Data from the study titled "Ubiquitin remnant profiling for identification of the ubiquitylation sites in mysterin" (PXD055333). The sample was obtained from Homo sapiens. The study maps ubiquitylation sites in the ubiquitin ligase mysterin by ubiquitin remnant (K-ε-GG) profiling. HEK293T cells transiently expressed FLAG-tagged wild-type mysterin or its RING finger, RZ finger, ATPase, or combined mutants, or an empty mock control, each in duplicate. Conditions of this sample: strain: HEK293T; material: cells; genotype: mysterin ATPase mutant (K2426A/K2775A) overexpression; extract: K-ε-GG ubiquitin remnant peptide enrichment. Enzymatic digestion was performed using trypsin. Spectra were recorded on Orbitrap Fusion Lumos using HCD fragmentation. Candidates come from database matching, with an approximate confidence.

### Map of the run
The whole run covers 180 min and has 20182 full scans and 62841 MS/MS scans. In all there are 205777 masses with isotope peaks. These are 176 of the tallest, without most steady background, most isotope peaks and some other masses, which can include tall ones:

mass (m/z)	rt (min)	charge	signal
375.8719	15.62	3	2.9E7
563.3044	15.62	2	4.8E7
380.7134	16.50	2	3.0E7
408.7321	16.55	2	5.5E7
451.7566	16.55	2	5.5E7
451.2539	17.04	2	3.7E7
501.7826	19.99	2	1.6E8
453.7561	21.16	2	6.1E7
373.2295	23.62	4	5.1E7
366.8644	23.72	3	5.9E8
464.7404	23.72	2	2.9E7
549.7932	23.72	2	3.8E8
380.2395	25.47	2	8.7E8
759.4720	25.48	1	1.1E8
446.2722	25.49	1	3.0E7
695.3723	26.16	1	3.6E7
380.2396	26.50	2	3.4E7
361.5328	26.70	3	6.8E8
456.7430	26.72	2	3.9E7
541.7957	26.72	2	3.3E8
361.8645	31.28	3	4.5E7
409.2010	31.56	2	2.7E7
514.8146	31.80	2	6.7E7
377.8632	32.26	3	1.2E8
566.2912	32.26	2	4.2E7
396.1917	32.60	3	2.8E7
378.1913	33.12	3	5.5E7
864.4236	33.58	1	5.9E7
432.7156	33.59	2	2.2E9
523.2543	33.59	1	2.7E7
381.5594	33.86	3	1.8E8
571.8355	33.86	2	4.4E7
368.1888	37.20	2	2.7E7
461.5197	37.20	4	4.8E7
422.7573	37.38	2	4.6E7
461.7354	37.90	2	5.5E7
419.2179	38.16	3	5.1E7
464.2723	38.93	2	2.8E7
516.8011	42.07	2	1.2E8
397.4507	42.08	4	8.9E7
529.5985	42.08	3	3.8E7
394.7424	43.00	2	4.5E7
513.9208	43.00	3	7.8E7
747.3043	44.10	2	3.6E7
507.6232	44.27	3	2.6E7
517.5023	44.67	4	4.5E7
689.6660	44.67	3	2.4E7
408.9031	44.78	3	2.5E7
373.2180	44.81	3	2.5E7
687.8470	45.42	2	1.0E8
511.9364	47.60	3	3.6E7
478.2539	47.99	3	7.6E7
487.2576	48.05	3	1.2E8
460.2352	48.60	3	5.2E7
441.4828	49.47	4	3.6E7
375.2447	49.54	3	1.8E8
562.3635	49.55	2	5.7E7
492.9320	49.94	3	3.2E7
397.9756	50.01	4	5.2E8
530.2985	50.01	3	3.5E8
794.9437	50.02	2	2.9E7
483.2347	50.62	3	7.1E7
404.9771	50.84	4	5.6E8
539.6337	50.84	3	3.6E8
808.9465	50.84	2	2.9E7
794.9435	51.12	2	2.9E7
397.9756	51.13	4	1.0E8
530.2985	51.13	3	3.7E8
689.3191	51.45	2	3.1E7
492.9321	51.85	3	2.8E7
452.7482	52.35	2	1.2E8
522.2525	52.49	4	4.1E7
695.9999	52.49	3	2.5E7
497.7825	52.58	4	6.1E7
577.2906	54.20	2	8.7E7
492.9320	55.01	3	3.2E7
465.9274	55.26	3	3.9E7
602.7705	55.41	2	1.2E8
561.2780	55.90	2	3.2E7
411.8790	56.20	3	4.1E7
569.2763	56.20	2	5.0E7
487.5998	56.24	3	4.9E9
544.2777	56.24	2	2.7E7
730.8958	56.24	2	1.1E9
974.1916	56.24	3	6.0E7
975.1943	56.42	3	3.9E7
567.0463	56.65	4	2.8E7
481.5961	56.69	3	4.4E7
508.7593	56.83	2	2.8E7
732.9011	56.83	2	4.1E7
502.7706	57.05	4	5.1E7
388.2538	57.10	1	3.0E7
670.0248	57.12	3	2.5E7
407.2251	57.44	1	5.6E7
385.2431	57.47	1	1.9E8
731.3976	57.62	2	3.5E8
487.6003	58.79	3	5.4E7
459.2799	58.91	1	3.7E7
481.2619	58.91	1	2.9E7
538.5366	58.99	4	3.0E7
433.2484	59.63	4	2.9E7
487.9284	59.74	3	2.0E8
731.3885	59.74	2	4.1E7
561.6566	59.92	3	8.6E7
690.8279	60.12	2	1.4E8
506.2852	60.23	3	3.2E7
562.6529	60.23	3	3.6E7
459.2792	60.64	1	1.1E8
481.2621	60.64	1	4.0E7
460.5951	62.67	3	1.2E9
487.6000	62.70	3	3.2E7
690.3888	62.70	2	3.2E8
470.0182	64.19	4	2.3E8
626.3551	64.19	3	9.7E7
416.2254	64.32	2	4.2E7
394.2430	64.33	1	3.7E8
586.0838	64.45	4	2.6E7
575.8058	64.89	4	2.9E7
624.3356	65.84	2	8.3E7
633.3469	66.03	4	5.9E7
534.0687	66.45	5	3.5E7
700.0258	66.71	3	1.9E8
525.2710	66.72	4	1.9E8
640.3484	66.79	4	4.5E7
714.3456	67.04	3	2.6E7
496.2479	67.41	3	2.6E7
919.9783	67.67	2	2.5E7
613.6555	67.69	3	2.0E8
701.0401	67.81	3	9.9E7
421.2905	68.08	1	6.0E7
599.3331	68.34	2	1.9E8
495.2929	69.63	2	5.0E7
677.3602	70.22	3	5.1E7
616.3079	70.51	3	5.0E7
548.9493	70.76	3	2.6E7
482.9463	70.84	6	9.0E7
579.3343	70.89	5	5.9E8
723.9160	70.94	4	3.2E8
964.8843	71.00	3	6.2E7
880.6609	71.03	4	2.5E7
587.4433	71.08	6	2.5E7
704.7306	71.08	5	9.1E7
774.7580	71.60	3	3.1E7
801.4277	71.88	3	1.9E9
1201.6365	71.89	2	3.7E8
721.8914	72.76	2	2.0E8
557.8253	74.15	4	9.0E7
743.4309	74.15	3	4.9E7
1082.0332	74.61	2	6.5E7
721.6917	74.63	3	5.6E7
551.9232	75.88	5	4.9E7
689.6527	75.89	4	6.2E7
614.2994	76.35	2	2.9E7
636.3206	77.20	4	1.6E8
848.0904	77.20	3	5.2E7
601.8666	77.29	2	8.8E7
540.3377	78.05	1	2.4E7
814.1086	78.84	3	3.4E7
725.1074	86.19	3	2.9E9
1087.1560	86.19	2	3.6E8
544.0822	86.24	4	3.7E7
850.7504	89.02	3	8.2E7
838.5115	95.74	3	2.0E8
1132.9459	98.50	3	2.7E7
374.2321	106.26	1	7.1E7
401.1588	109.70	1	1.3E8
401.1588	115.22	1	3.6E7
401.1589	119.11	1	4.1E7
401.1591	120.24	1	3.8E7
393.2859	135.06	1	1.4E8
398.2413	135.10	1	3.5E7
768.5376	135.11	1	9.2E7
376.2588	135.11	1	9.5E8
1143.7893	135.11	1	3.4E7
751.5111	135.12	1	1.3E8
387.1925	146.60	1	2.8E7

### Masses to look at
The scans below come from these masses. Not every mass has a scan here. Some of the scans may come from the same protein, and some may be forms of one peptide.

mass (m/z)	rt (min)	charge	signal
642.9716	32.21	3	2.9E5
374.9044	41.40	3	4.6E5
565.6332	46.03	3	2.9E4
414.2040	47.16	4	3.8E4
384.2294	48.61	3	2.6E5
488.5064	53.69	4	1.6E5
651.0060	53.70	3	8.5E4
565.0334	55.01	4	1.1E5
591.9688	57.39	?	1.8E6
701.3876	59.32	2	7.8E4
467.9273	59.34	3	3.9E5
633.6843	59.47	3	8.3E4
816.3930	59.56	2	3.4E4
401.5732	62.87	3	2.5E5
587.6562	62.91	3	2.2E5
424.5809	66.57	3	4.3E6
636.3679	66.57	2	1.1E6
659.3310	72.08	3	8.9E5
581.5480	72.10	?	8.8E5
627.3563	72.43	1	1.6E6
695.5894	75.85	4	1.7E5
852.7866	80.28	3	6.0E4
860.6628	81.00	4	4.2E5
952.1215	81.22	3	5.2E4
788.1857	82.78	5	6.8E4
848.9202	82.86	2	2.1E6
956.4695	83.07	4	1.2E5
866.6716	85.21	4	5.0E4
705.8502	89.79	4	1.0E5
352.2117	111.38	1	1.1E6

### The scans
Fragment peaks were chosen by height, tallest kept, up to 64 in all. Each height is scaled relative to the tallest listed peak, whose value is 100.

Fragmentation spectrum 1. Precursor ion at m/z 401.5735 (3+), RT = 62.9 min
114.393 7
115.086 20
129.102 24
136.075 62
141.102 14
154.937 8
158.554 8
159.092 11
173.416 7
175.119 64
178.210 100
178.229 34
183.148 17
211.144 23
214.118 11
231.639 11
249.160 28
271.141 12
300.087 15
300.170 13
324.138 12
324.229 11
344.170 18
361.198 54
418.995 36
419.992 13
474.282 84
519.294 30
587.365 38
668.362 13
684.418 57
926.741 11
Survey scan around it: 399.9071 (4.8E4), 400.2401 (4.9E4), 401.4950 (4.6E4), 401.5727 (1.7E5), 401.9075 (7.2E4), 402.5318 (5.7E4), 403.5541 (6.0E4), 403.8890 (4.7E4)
First choice: LYK[+114.0429]PILWR, 99%
Protein: Condensin-2 complex subunit G2 (NCAPG2, Q86XI2)
Ion assignments: y1 (175.12), y2 (361.20), y3 (474.28), y4 (587.37), y5 (684.42), b3 (519.29), y2-NH3 (344.17), a2 (249.16), internal-PI-CO (183.15), internal-PI (211.14), internal-LW (300.17), internal-PIL (324.23), Imm-Y (136.08), Imm-W (159.09)

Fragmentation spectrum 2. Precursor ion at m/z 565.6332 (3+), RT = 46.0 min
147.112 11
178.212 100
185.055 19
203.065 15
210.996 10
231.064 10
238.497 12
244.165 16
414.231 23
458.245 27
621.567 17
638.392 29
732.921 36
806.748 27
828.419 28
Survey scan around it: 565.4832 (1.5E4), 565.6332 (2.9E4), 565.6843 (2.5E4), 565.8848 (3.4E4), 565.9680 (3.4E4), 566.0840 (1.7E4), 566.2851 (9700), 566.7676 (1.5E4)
First choice: DDPYRPAK[+114.0429]PVPTPK, 90%
Protein: Serine/threonine-protein kinase RIO3 (RIOK3, O14730)
Ion assignments: y1 (147.11), y2 (244.17), y6 (638.39), y12 2+ (732.92), b2 (231.06), a2 (203.07)

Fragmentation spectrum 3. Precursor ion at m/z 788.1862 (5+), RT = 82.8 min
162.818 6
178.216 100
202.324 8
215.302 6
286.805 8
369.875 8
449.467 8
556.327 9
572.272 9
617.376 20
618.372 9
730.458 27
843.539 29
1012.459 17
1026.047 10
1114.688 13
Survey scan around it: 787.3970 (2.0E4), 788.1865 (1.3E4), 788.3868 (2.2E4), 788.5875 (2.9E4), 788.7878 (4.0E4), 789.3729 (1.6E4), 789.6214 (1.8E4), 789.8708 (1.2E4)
First choice: K[+114.0429]EAESC[+57.0215]DC[+57.0215]LQGFQLTHSLGGGTGSGMGTLLISK[+114.0429]IR, 20% / K[+114.0429]EAESC[+57.0215]DC[+57.0215]LQGFQLTHSLGGGTGSGMGTLLLSK[+114.0429]IR, 5%
The sequence fits with Ile and with Leu.
Protein: Tubulin beta chain (TUBB, P07437) (or a close relative), if the peptide is right
Ion assignments, assuming the first: y4 (617.38), y5 (730.46), y6 (843.54), y9 (1114.69), b4 (572.27)

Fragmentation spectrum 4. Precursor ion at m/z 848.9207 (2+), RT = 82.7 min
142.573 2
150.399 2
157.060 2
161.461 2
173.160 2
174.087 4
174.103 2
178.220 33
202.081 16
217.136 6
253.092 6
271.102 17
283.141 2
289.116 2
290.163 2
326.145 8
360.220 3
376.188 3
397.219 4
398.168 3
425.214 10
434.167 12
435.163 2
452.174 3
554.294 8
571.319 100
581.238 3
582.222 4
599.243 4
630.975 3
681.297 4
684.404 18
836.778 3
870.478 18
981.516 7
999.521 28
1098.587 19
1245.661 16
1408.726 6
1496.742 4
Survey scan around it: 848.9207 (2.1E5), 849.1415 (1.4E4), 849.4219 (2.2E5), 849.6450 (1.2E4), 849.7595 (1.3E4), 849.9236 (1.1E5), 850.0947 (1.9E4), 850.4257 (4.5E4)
First choice: NSSYFVEWIPNNVK, 99%
Protein: Tubulin beta chain (TUBB, P07437) (or a close relative)
Ion assignments: y3 (360.22), y5 (571.32), y6 (684.40), y7 (870.48), y8 (999.52), y9 (1098.59), y10 (1245.66), y11 (1408.73), b2 (202.08), b3 (289.12), b4 (452.17), b5 (599.24), y5-NH3 (554.29), y8-H2O (981.52), b3-H2O (271.10), b4-H2O (434.17), b5-H2O (581.24), b5-NH3 (582.22), b6-NH3 (681.30), a2 (174.09), internal-PNN (326.15), internal-FVE (376.19), internal-WIP (397.22), internal-SYF (398.17), internal-PNNV (425.21)

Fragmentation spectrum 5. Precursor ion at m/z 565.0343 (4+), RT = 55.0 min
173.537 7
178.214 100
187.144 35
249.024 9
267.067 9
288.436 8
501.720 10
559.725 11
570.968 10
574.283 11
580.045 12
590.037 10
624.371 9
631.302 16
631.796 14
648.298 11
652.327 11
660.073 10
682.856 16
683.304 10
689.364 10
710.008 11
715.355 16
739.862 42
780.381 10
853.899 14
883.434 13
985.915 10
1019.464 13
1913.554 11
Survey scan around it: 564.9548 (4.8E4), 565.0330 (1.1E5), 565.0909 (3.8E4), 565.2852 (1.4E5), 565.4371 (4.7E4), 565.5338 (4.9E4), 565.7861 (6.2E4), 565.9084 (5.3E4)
First choice: LSNHVFNALK[+114.0429]QHAYSEER, 90%
Protein: Serine/threonine-protein kinase RIO3 (RIOK3, O14730)
Ion assignments: y5 (683.30), y8 (1019.46), y9 2+ (631.30), y12 2+ (780.38), y13 2+ (853.90), y17 3+ (715.36), b8 (883.43), y8-NH3 2+ (501.72)

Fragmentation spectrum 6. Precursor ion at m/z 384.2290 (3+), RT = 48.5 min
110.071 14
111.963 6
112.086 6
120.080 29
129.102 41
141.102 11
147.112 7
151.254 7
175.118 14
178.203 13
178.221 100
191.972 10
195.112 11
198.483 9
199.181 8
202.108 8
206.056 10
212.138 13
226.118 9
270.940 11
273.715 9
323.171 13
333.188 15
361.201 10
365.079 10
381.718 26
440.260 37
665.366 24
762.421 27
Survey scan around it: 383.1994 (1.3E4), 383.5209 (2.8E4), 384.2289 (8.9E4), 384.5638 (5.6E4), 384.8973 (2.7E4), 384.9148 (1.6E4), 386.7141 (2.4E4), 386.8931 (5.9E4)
First choice: LFKPPQPPAR, 90%
Protein: Eukaryotic translation initiation factor 3 subunit H (EIF3H, O15372)
Ion assignments: y1 (175.12), y4 (440.26), y6 (665.37), y6 2+ (333.19), y7 (762.42), y7 2+ (381.72), internal-PPQ (323.17), Imm-R-NH3 (112.09), Imm-F (120.08)

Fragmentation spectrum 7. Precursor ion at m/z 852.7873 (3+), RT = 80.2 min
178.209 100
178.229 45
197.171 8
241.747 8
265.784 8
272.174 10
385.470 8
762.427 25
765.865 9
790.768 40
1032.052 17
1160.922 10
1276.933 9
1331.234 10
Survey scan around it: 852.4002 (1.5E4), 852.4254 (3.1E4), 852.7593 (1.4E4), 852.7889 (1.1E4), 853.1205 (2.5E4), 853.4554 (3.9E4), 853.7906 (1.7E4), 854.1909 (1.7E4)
First choice: GEPPLPEEDLSK[+114.0429]LFKPPQPPAR, 40% / GEPPLPEEDLSKLFK[+114.0429]PPQPPAR, 15%
Same sequence; the site is what is uncertain.
Protein: Eukaryotic translation initiation factor 3 subunit H (EIF3H, O15372), if the peptide is right
Ion assignments, assuming the first: y7 (762.43), y17 2+ (1032.05), y20 3+ (790.77)

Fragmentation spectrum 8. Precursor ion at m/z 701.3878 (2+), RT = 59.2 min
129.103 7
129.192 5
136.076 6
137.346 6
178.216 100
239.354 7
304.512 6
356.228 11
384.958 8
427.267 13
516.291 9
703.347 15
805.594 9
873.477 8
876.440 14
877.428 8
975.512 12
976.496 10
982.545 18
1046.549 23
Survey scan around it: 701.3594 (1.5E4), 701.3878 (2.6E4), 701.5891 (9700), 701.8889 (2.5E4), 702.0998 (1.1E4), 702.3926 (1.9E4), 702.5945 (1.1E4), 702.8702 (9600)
First choice: K[+114.0429]LAVNM[+15.9949]VPFPR, 90%
Protein: Tubulin beta chain (TUBB, P07437) (or a close relative)
Ion assignments: y4 (516.29), y7 (876.44), y8 (975.51), y9 (1046.55), b2 (356.23), b3 (427.27), y9-CH4SO (982.55)

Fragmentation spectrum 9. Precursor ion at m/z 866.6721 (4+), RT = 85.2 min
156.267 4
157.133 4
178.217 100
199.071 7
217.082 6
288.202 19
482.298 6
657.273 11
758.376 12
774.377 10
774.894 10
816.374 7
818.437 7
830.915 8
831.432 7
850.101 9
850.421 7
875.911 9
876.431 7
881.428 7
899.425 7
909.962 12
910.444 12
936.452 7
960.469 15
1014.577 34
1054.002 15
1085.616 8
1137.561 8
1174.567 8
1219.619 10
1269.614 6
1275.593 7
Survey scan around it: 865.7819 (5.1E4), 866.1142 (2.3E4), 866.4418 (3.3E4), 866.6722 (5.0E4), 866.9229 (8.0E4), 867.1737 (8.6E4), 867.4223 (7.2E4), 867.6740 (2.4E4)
First choice: [-17.0265]-QLSSEELEQFQK[+114.0429]TGTIVVEGHELHDEDIR, 90%
Protein: Isoleucine--tRNA ligase, cytoplasmic (IARS1, P41252)
Ion assignments: y2 (288.20), y13 2+ (774.38), y14 2+ (830.92), y15 2+ (881.43), y16 2+ (909.96), y17 2+ (960.47), y23 3+ (936.45), b6 (657.27), b21 2+ (1219.62), b22-NH3 2+ (1275.59)

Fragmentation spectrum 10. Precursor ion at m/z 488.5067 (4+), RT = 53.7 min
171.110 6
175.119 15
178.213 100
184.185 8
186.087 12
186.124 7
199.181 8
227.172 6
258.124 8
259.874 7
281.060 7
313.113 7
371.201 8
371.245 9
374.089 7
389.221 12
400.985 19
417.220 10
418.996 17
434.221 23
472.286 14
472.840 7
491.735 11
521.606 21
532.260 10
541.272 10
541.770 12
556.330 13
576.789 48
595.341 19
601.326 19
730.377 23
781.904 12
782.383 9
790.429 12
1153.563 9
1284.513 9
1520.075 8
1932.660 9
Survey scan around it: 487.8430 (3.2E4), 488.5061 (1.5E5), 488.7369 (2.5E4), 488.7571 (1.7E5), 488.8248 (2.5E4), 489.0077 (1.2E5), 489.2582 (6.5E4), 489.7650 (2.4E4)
First choice: QFLPAK[+114.0429]AVDHEETPVR, 99%
Protein: Discoidin, CUB and LCCL domain-containing protein 2 (DCBLD2, Q96PD2)
Ion assignments: y1 (175.12), y3 (371.25), y3 2+ (186.12), y4 (472.29), y5 (601.33), y6 (730.38), y7 2+ (434.22), y8 2+ (491.74), y9 2+ (541.27), y10 2+ (576.79), y13 2+ (781.90), y13 3+ (521.61), b3 (389.22), y9-H2O 2+ (532.26), b2-H2O (258.12), b13-NH3 2+ (782.38), y9 2+ isotope (541.77)

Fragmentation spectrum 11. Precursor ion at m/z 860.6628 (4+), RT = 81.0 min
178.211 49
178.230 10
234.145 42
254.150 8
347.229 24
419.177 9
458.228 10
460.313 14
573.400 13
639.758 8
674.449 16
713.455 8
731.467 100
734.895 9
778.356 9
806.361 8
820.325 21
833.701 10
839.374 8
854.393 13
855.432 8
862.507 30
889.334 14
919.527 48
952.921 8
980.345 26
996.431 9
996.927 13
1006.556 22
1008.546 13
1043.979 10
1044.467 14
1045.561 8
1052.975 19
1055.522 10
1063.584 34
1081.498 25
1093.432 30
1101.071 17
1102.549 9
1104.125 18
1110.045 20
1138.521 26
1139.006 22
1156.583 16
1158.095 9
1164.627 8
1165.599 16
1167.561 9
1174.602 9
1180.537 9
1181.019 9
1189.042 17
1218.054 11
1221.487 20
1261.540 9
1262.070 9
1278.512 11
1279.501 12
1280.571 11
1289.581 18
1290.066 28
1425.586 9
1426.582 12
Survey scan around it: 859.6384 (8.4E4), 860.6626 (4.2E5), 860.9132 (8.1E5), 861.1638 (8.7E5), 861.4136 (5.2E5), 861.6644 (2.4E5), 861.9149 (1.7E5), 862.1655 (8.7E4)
First choice: KEAESC[+57.0215]DC[+57.0215]LQGFQLTHSLGGGTGSGMGTLLISK, 50% / KEAESC[+57.0215]DC[+57.0215]LQGFQLTHSLGGGTGSGMGTLLLSK, 50%
The sequence fits with Ile and with Leu.
Protein: Tubulin beta chain (TUBB, P07437) (or a close relative)
Ion assignments, assuming the first: y2 (234.15), y3 (347.23), y4 (460.31), y5 (573.40), y6 (674.45), y7 (731.47), y8 (862.51), y9 (919.53), y10 (1006.56), y11 (1063.58), y12 (1164.63), b4 (458.23), b7 (820.33), b8 (980.35), b9 (1093.43), b10 (1221.49), b11 (1278.51), b11 2+ (639.76), b12 (1425.59), b16 2+ (952.92), b17 2+ (996.43), b18 2+ (1052.98), b19 2+ (1081.50), b21 2+ (1138.52), b22 2+ (1189.04), b25 2+ (1289.58), y7-H2O (713.46), y11-H2O (1045.56), y23-H2O 2+ (1101.07), y24-NH3 2+ (1165.60), b18-H2O 2+ (1043.98), b18-NH3 2+ (1044.47), b22-NH3 2+ (1180.54), b25-H2O 2+ (1280.57), b17 2+ isotope (996.93), b12 isotope (1426.58)

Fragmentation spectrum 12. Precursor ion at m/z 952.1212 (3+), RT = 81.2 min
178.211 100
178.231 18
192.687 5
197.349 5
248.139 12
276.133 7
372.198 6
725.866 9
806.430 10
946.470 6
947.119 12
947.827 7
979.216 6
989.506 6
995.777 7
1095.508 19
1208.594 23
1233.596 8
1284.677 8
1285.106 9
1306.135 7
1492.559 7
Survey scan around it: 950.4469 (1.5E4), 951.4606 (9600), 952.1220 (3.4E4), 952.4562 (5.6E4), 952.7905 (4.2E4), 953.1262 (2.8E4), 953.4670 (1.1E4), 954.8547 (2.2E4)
First choice: QFLEC[+57.0215]AQNQGDIK[+114.0429]LC[+57.0215]EGFNEVLK, 90%
Protein: Coiled-coil-helix-coiled-coil-helix domain-containing protein 2 (CHCHD2, Q9Y6H1)
Ion assignments: y7 (806.43), y9 (1095.51), y10 (1208.59), y11 2+ (725.87), y16 2+ (989.51), y20 2+ (1233.60), b2 (276.13), b3-NH3 (372.20), a2 (248.14)

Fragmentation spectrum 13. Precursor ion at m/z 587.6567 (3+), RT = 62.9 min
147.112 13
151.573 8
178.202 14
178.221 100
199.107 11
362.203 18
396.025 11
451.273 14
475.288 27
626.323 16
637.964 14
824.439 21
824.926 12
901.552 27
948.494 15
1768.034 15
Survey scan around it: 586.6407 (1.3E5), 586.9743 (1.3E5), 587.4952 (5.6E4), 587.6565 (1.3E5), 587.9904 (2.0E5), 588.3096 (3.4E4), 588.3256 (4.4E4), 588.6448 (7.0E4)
First choice: IPTGQEYAAK[+114.0429]IINTK, 90%
Protein: Calcium/calmodulin-dependent protein kinase type II subunit delta (CAMK2D, Q13557)
Ion assignments: y1 (147.11), y3 (362.20), y4 (475.29), y7 (901.55), y7 2+ (451.27), y14 2+ (824.44), b6 (626.32), internal-PT (199.11)

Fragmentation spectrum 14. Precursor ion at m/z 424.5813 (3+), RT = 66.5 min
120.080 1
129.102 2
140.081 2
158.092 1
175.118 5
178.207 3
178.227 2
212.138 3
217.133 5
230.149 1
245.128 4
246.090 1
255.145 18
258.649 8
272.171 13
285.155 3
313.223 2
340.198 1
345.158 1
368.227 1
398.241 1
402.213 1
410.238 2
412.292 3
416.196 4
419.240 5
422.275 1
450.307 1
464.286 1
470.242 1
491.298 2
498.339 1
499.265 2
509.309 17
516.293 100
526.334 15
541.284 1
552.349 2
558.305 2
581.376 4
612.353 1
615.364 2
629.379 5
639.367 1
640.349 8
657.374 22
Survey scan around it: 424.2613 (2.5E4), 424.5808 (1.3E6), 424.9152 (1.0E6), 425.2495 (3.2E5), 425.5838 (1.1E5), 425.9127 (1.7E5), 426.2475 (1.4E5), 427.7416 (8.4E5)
First choice: KLAVNMVPFPR, 99%
Protein: Tubulin beta chain (TUBB, P07437) (or a close relative)
Ion assignments: y1 (175.12), y2 (272.17), y3 (419.24), y4 (516.29), y4 2+ (258.65), y5 (615.36), b3 (313.22), b4 (412.29), b5 (526.33), b6 (657.37), y1-NH3 (158.09), y2-NH3 (255.15), y3-NH3 (402.21), y4-NH3 (499.27), b5-NH3 (509.31), b6-H2O (639.37), b6-NH3 (640.35), a5 (498.34), a6 (629.38), internal-PF-CO (217.13), internal-PF (245.13), internal-NM (246.09), internal-AVN (285.16), internal-VNM (345.16), internal-LAVN (398.24), internal-AVNM (416.20), Imm-F (120.08)

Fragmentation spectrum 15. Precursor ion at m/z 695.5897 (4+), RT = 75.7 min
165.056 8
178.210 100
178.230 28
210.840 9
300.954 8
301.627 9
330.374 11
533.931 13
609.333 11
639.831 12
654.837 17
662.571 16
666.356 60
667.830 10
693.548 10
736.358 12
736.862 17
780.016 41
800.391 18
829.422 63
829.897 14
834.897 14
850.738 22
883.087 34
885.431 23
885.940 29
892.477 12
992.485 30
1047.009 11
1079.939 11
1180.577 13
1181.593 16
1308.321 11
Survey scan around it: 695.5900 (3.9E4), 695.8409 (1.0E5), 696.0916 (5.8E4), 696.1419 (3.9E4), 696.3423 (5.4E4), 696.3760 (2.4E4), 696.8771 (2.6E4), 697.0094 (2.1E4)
First choice: HVNIDHLHVGWYQSTYYGSFVTR, 90%
Protein: Eukaryotic translation initiation factor 3 subunit H (EIF3H, O15372)
Ion assignments: y5 (609.33), y6 (666.36), y8 (992.49), y10 (1180.58), b7 (829.42), b11 2+ (654.84), b12 2+ (736.36), b13 2+ (800.39), b13 3+ (533.93), b14-H2O 2+ (834.90), b15-H2O 2+ (885.43), b12 2+ isotope (736.86), b15-H2O 2+ isotope (885.94)

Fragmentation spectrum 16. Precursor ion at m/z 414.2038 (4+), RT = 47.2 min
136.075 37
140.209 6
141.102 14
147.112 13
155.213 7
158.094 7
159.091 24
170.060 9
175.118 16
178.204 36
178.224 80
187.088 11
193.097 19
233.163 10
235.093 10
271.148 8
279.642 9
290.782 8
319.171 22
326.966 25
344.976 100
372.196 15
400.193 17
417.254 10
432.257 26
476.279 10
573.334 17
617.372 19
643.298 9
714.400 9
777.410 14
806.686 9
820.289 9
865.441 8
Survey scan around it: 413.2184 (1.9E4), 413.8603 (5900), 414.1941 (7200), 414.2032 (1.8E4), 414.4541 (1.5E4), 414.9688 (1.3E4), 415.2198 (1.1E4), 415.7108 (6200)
First choice: RNEWGYAC[+57.0215]SLK[+114.0429]R, 99%
Protein: Kelch-like protein 26 (KLHL26, Q53HC5)
Ion assignments: y1 (175.12), y2 (417.25), y4 (617.37), y5 (777.41), b2 (271.15), b3 (400.19), b5 (643.30), y1-NH3 (158.09), a3 (372.20), Imm-Y (136.08), Imm-W (159.09)

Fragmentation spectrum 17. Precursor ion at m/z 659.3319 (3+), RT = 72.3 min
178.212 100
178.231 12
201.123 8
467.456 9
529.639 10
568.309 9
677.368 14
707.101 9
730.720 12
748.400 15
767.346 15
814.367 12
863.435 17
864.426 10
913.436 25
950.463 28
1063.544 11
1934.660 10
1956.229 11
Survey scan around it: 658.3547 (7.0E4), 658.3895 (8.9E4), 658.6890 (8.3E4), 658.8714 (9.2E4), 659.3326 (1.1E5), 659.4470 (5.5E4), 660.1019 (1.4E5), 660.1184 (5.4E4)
First choice: SSK[+114.0429]AYYVLSDAAMSLQK, 90%
Protein: Erythroid differentiation-related factor 1 (EDRF1, Q3B7T1)
Ion assignments: y6 (677.37), y7 (748.40), y8 (863.44), y9 (950.46), y10 (1063.54), b6 (814.37), b7 (913.44)

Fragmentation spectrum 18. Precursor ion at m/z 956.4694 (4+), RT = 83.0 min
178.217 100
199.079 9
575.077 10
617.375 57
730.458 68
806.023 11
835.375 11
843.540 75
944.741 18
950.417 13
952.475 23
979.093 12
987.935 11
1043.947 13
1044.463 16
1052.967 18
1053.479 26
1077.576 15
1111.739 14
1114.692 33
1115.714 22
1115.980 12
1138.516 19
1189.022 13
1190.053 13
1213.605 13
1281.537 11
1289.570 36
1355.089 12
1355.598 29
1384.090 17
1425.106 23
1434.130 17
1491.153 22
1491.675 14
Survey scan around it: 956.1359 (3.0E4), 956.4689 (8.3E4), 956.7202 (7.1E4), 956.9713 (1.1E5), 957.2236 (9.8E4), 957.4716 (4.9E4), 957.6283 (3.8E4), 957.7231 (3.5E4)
First choice: KEAESC[+57.0215]DC[+57.0215]LQGFQLTHSLGGGTGSGMGTLLISK[+114.0429]IR, 45% / KEAESC[+57.0215]DC[+57.0215]LQGFQLTHSLGGGTGSGMGTLLLSK[+114.0429]IR, 45%
The sequence fits with Ile and with Leu.
Protein: Tubulin beta chain (TUBB, P07437) (or a close relative)
Ion assignments, assuming the first: y4 (617.38), y5 (730.46), y6 (843.54), y9 (1114.69), b18 2+ (1052.97), b21 2+ (1138.52), b22 2+ (1189.02), b25 2+ (1289.57), b26 2+ (1355.09), b28 2+ (1434.13), b17-NH3 2+ (987.94), b18-NH3 2+ (1044.46), b28-H2O 2+ (1425.11), b26 2+ isotope (1355.60)

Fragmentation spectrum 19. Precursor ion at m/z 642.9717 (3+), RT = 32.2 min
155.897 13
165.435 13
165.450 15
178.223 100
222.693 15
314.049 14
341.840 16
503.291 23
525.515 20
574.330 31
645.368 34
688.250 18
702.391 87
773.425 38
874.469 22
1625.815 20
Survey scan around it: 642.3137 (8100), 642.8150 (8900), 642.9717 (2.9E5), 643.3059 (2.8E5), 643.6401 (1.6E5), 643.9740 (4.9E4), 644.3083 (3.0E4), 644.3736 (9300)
First choice: EGTGSTATSSSSTAGAAGK[+114.0429]GK, 85%
Protein: Eukaryotic translation initiation factor 3 subunit H (EIF3H, O15372)
Ion assignments: y4 (503.29), y5 (574.33), y6 (645.37), y7 (702.39), y8 (773.43), y9 (874.47)

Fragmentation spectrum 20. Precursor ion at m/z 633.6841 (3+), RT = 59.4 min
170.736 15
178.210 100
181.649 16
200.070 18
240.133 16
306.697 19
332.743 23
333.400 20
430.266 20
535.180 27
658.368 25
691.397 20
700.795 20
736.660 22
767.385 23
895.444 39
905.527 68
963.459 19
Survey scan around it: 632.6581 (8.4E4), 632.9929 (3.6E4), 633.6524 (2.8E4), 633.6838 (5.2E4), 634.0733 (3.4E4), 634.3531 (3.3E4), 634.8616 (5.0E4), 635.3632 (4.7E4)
First choice: HIVVSC[+57.0215]AAGVTISSIEKK, 60%
Protein: Pyrroline-5-carboxylate reductase 1, mitochondrial (PYCR1, P32322), if the peptide is right
Ion assignments: y6 (691.40), y8 (905.53), b7 (767.39), b9 (895.44)

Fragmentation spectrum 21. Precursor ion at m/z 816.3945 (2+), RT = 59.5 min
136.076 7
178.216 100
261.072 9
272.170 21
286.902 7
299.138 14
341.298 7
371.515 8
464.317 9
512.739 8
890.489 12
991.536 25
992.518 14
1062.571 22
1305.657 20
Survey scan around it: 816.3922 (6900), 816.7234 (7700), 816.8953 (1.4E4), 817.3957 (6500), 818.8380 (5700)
First choice: YYNEATGGK[+114.0429]YVPR, 90%
Protein: Tubulin beta chain (TUBB, P07437) (or a close relative)
Ion assignments: y2 (272.17), y7 (890.49), y8 (991.54), y9 (1062.57), y11 (1305.66), a2 (299.14), Imm-Y (136.08)

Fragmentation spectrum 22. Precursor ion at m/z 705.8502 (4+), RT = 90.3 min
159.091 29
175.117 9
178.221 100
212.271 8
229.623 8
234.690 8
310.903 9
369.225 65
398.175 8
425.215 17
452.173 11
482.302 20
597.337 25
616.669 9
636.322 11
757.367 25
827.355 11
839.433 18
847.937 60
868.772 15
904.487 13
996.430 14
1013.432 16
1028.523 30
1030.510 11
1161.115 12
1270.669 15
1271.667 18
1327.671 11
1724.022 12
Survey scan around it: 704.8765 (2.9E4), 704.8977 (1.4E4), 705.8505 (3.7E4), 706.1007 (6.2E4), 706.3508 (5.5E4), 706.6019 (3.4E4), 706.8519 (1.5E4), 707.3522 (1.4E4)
First choice: NSSYFVEWIPNNVK[+114.0429]TAVC[+57.0215]DIPPR, 99%
Protein: Tubulin beta chain (TUBB, P07437) (or a close relative)
Ion assignments: y1 (175.12), y3 (369.23), y4 (482.30), y5 (597.34), y6 (757.37), y9 (1028.52), y10 (1270.67), y14 2+ (847.94), y15 2+ (904.49), b4 (452.17), b7 (827.36), b8 (1013.43), y14-NH3 2+ (839.43), internal-SYF (398.18), internal-PNNV (425.22), Imm-W (159.09), y10 isotope (1271.67)

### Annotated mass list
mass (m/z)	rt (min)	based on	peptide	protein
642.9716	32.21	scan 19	EGTGSTATSSSSTAGAAGK[+114.0429]GK	EIF3H
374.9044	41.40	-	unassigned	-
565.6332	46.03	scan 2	DDPYRPAK[+114.0429]PVPTPK	RIOK3
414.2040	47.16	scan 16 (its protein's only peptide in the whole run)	RNEWGYAC[+57.0215]SLK[+114.0429]R	KLHL26 (rests on one peptide)
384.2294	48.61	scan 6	LFKPPQPPAR	EIF3H
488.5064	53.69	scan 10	QFLPAK[+114.0429]AVDHEETPVR	DCBLD2
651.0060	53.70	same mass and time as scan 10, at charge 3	QFLPAK[+114.0429]AVDHEETPVR	DCBLD2
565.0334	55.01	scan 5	LSNHVFNALK[+114.0429]QHAYSEER	RIOK3
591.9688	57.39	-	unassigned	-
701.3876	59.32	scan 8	K[+114.0429]LAVNM[+15.9949]VPFPR	TUBB (or a close relative)
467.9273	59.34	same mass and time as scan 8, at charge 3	K[+114.0429]LAVNM[+15.9949]VPFPR	TUBB (or a close relative)
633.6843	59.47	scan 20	HIVVSC[+57.0215]AAGVTISSIEKK (uncertain)	PYCR1, if the peptide is right
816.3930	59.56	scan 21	YYNEATGGK[+114.0429]YVPR	TUBB (or a close relative)
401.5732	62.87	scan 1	LYK[+114.0429]PILWR	NCAPG2
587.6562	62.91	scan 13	IPTGQEYAAK[+114.0429]IINTK	CAMK2D
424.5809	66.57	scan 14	KLAVNMVPFPR	TUBB (or a close relative)
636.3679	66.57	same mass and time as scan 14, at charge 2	KLAVNMVPFPR	TUBB (or a close relative)
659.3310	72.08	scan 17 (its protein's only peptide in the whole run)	SSK[+114.0429]AYYVLSDAAMSLQK	EDRF1 (rests on one peptide)
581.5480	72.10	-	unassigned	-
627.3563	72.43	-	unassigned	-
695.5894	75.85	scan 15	HVNIDHLHVGWYQSTYYGSFVTR	EIF3H
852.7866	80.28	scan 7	GEPPLPEEDLSK[+114.0429]LFKPPQPPAR (only a guess)	EIF3H, if the peptide is right
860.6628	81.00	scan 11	KEAESC[+57.0215]DC[+57.0215]LQGFQLTHSLGGGTGSGMGTLLISK (I or L uncertain)	TUBB (or a close relative)
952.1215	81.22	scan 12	QFLEC[+57.0215]AQNQGDIK[+114.0429]LC[+57.0215]EGFNEVLK	CHCHD2
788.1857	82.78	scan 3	K[+114.0429]EAESC[+57.0215]DC[+57.0215]LQGFQLTHSLGGGTGSGMGTLLISK[+114.0429]IR (only a guess)	TUBB (or a close relative), if the peptide is right
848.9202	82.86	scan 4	NSSYFVEWIPNNVK	TUBB (or a close relative)
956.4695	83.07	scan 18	KEAESC[+57.0215]DC[+57.0215]LQGFQLTHSLGGGTGSGMGTLLISK[+114.0429]IR (I or L uncertain)	TUBB (or a close relative)
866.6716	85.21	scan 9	[-17.0265]-QLSSEELEQFQK[+114.0429]TGTIVVEGHELHDEDIR	IARS1
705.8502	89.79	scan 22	NSSYFVEWIPNNVK[+114.0429]TAVC[+57.0215]DIPPR	TUBB (or a close relative)
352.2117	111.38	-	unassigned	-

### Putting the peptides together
- Scans 2 and 5: 2 peptides of Serine/threonine-protein kinase RIO3 (RIOK3, O14730). These scans cover residues 139-152 and 198-215 of its 519 residues.
- Scans 4, 8, 11, 14, 18, 21 and 22: 6 peptides of Tubulin beta chain (TUBB, P07437). These scans cover residues 50-62, 122-156, 252-262 and 337-359 of its 444 residues. Each could also come from a close relative. Scan 3 may belong here too.
- Scans 6, 15 and 19: 3 peptides of Eukaryotic translation initiation factor 3 subunit H (EIF3H, O15372). These scans cover residues 6-26, 109-131 and 304-313 of its 352 residues. Scan 7 may belong here too.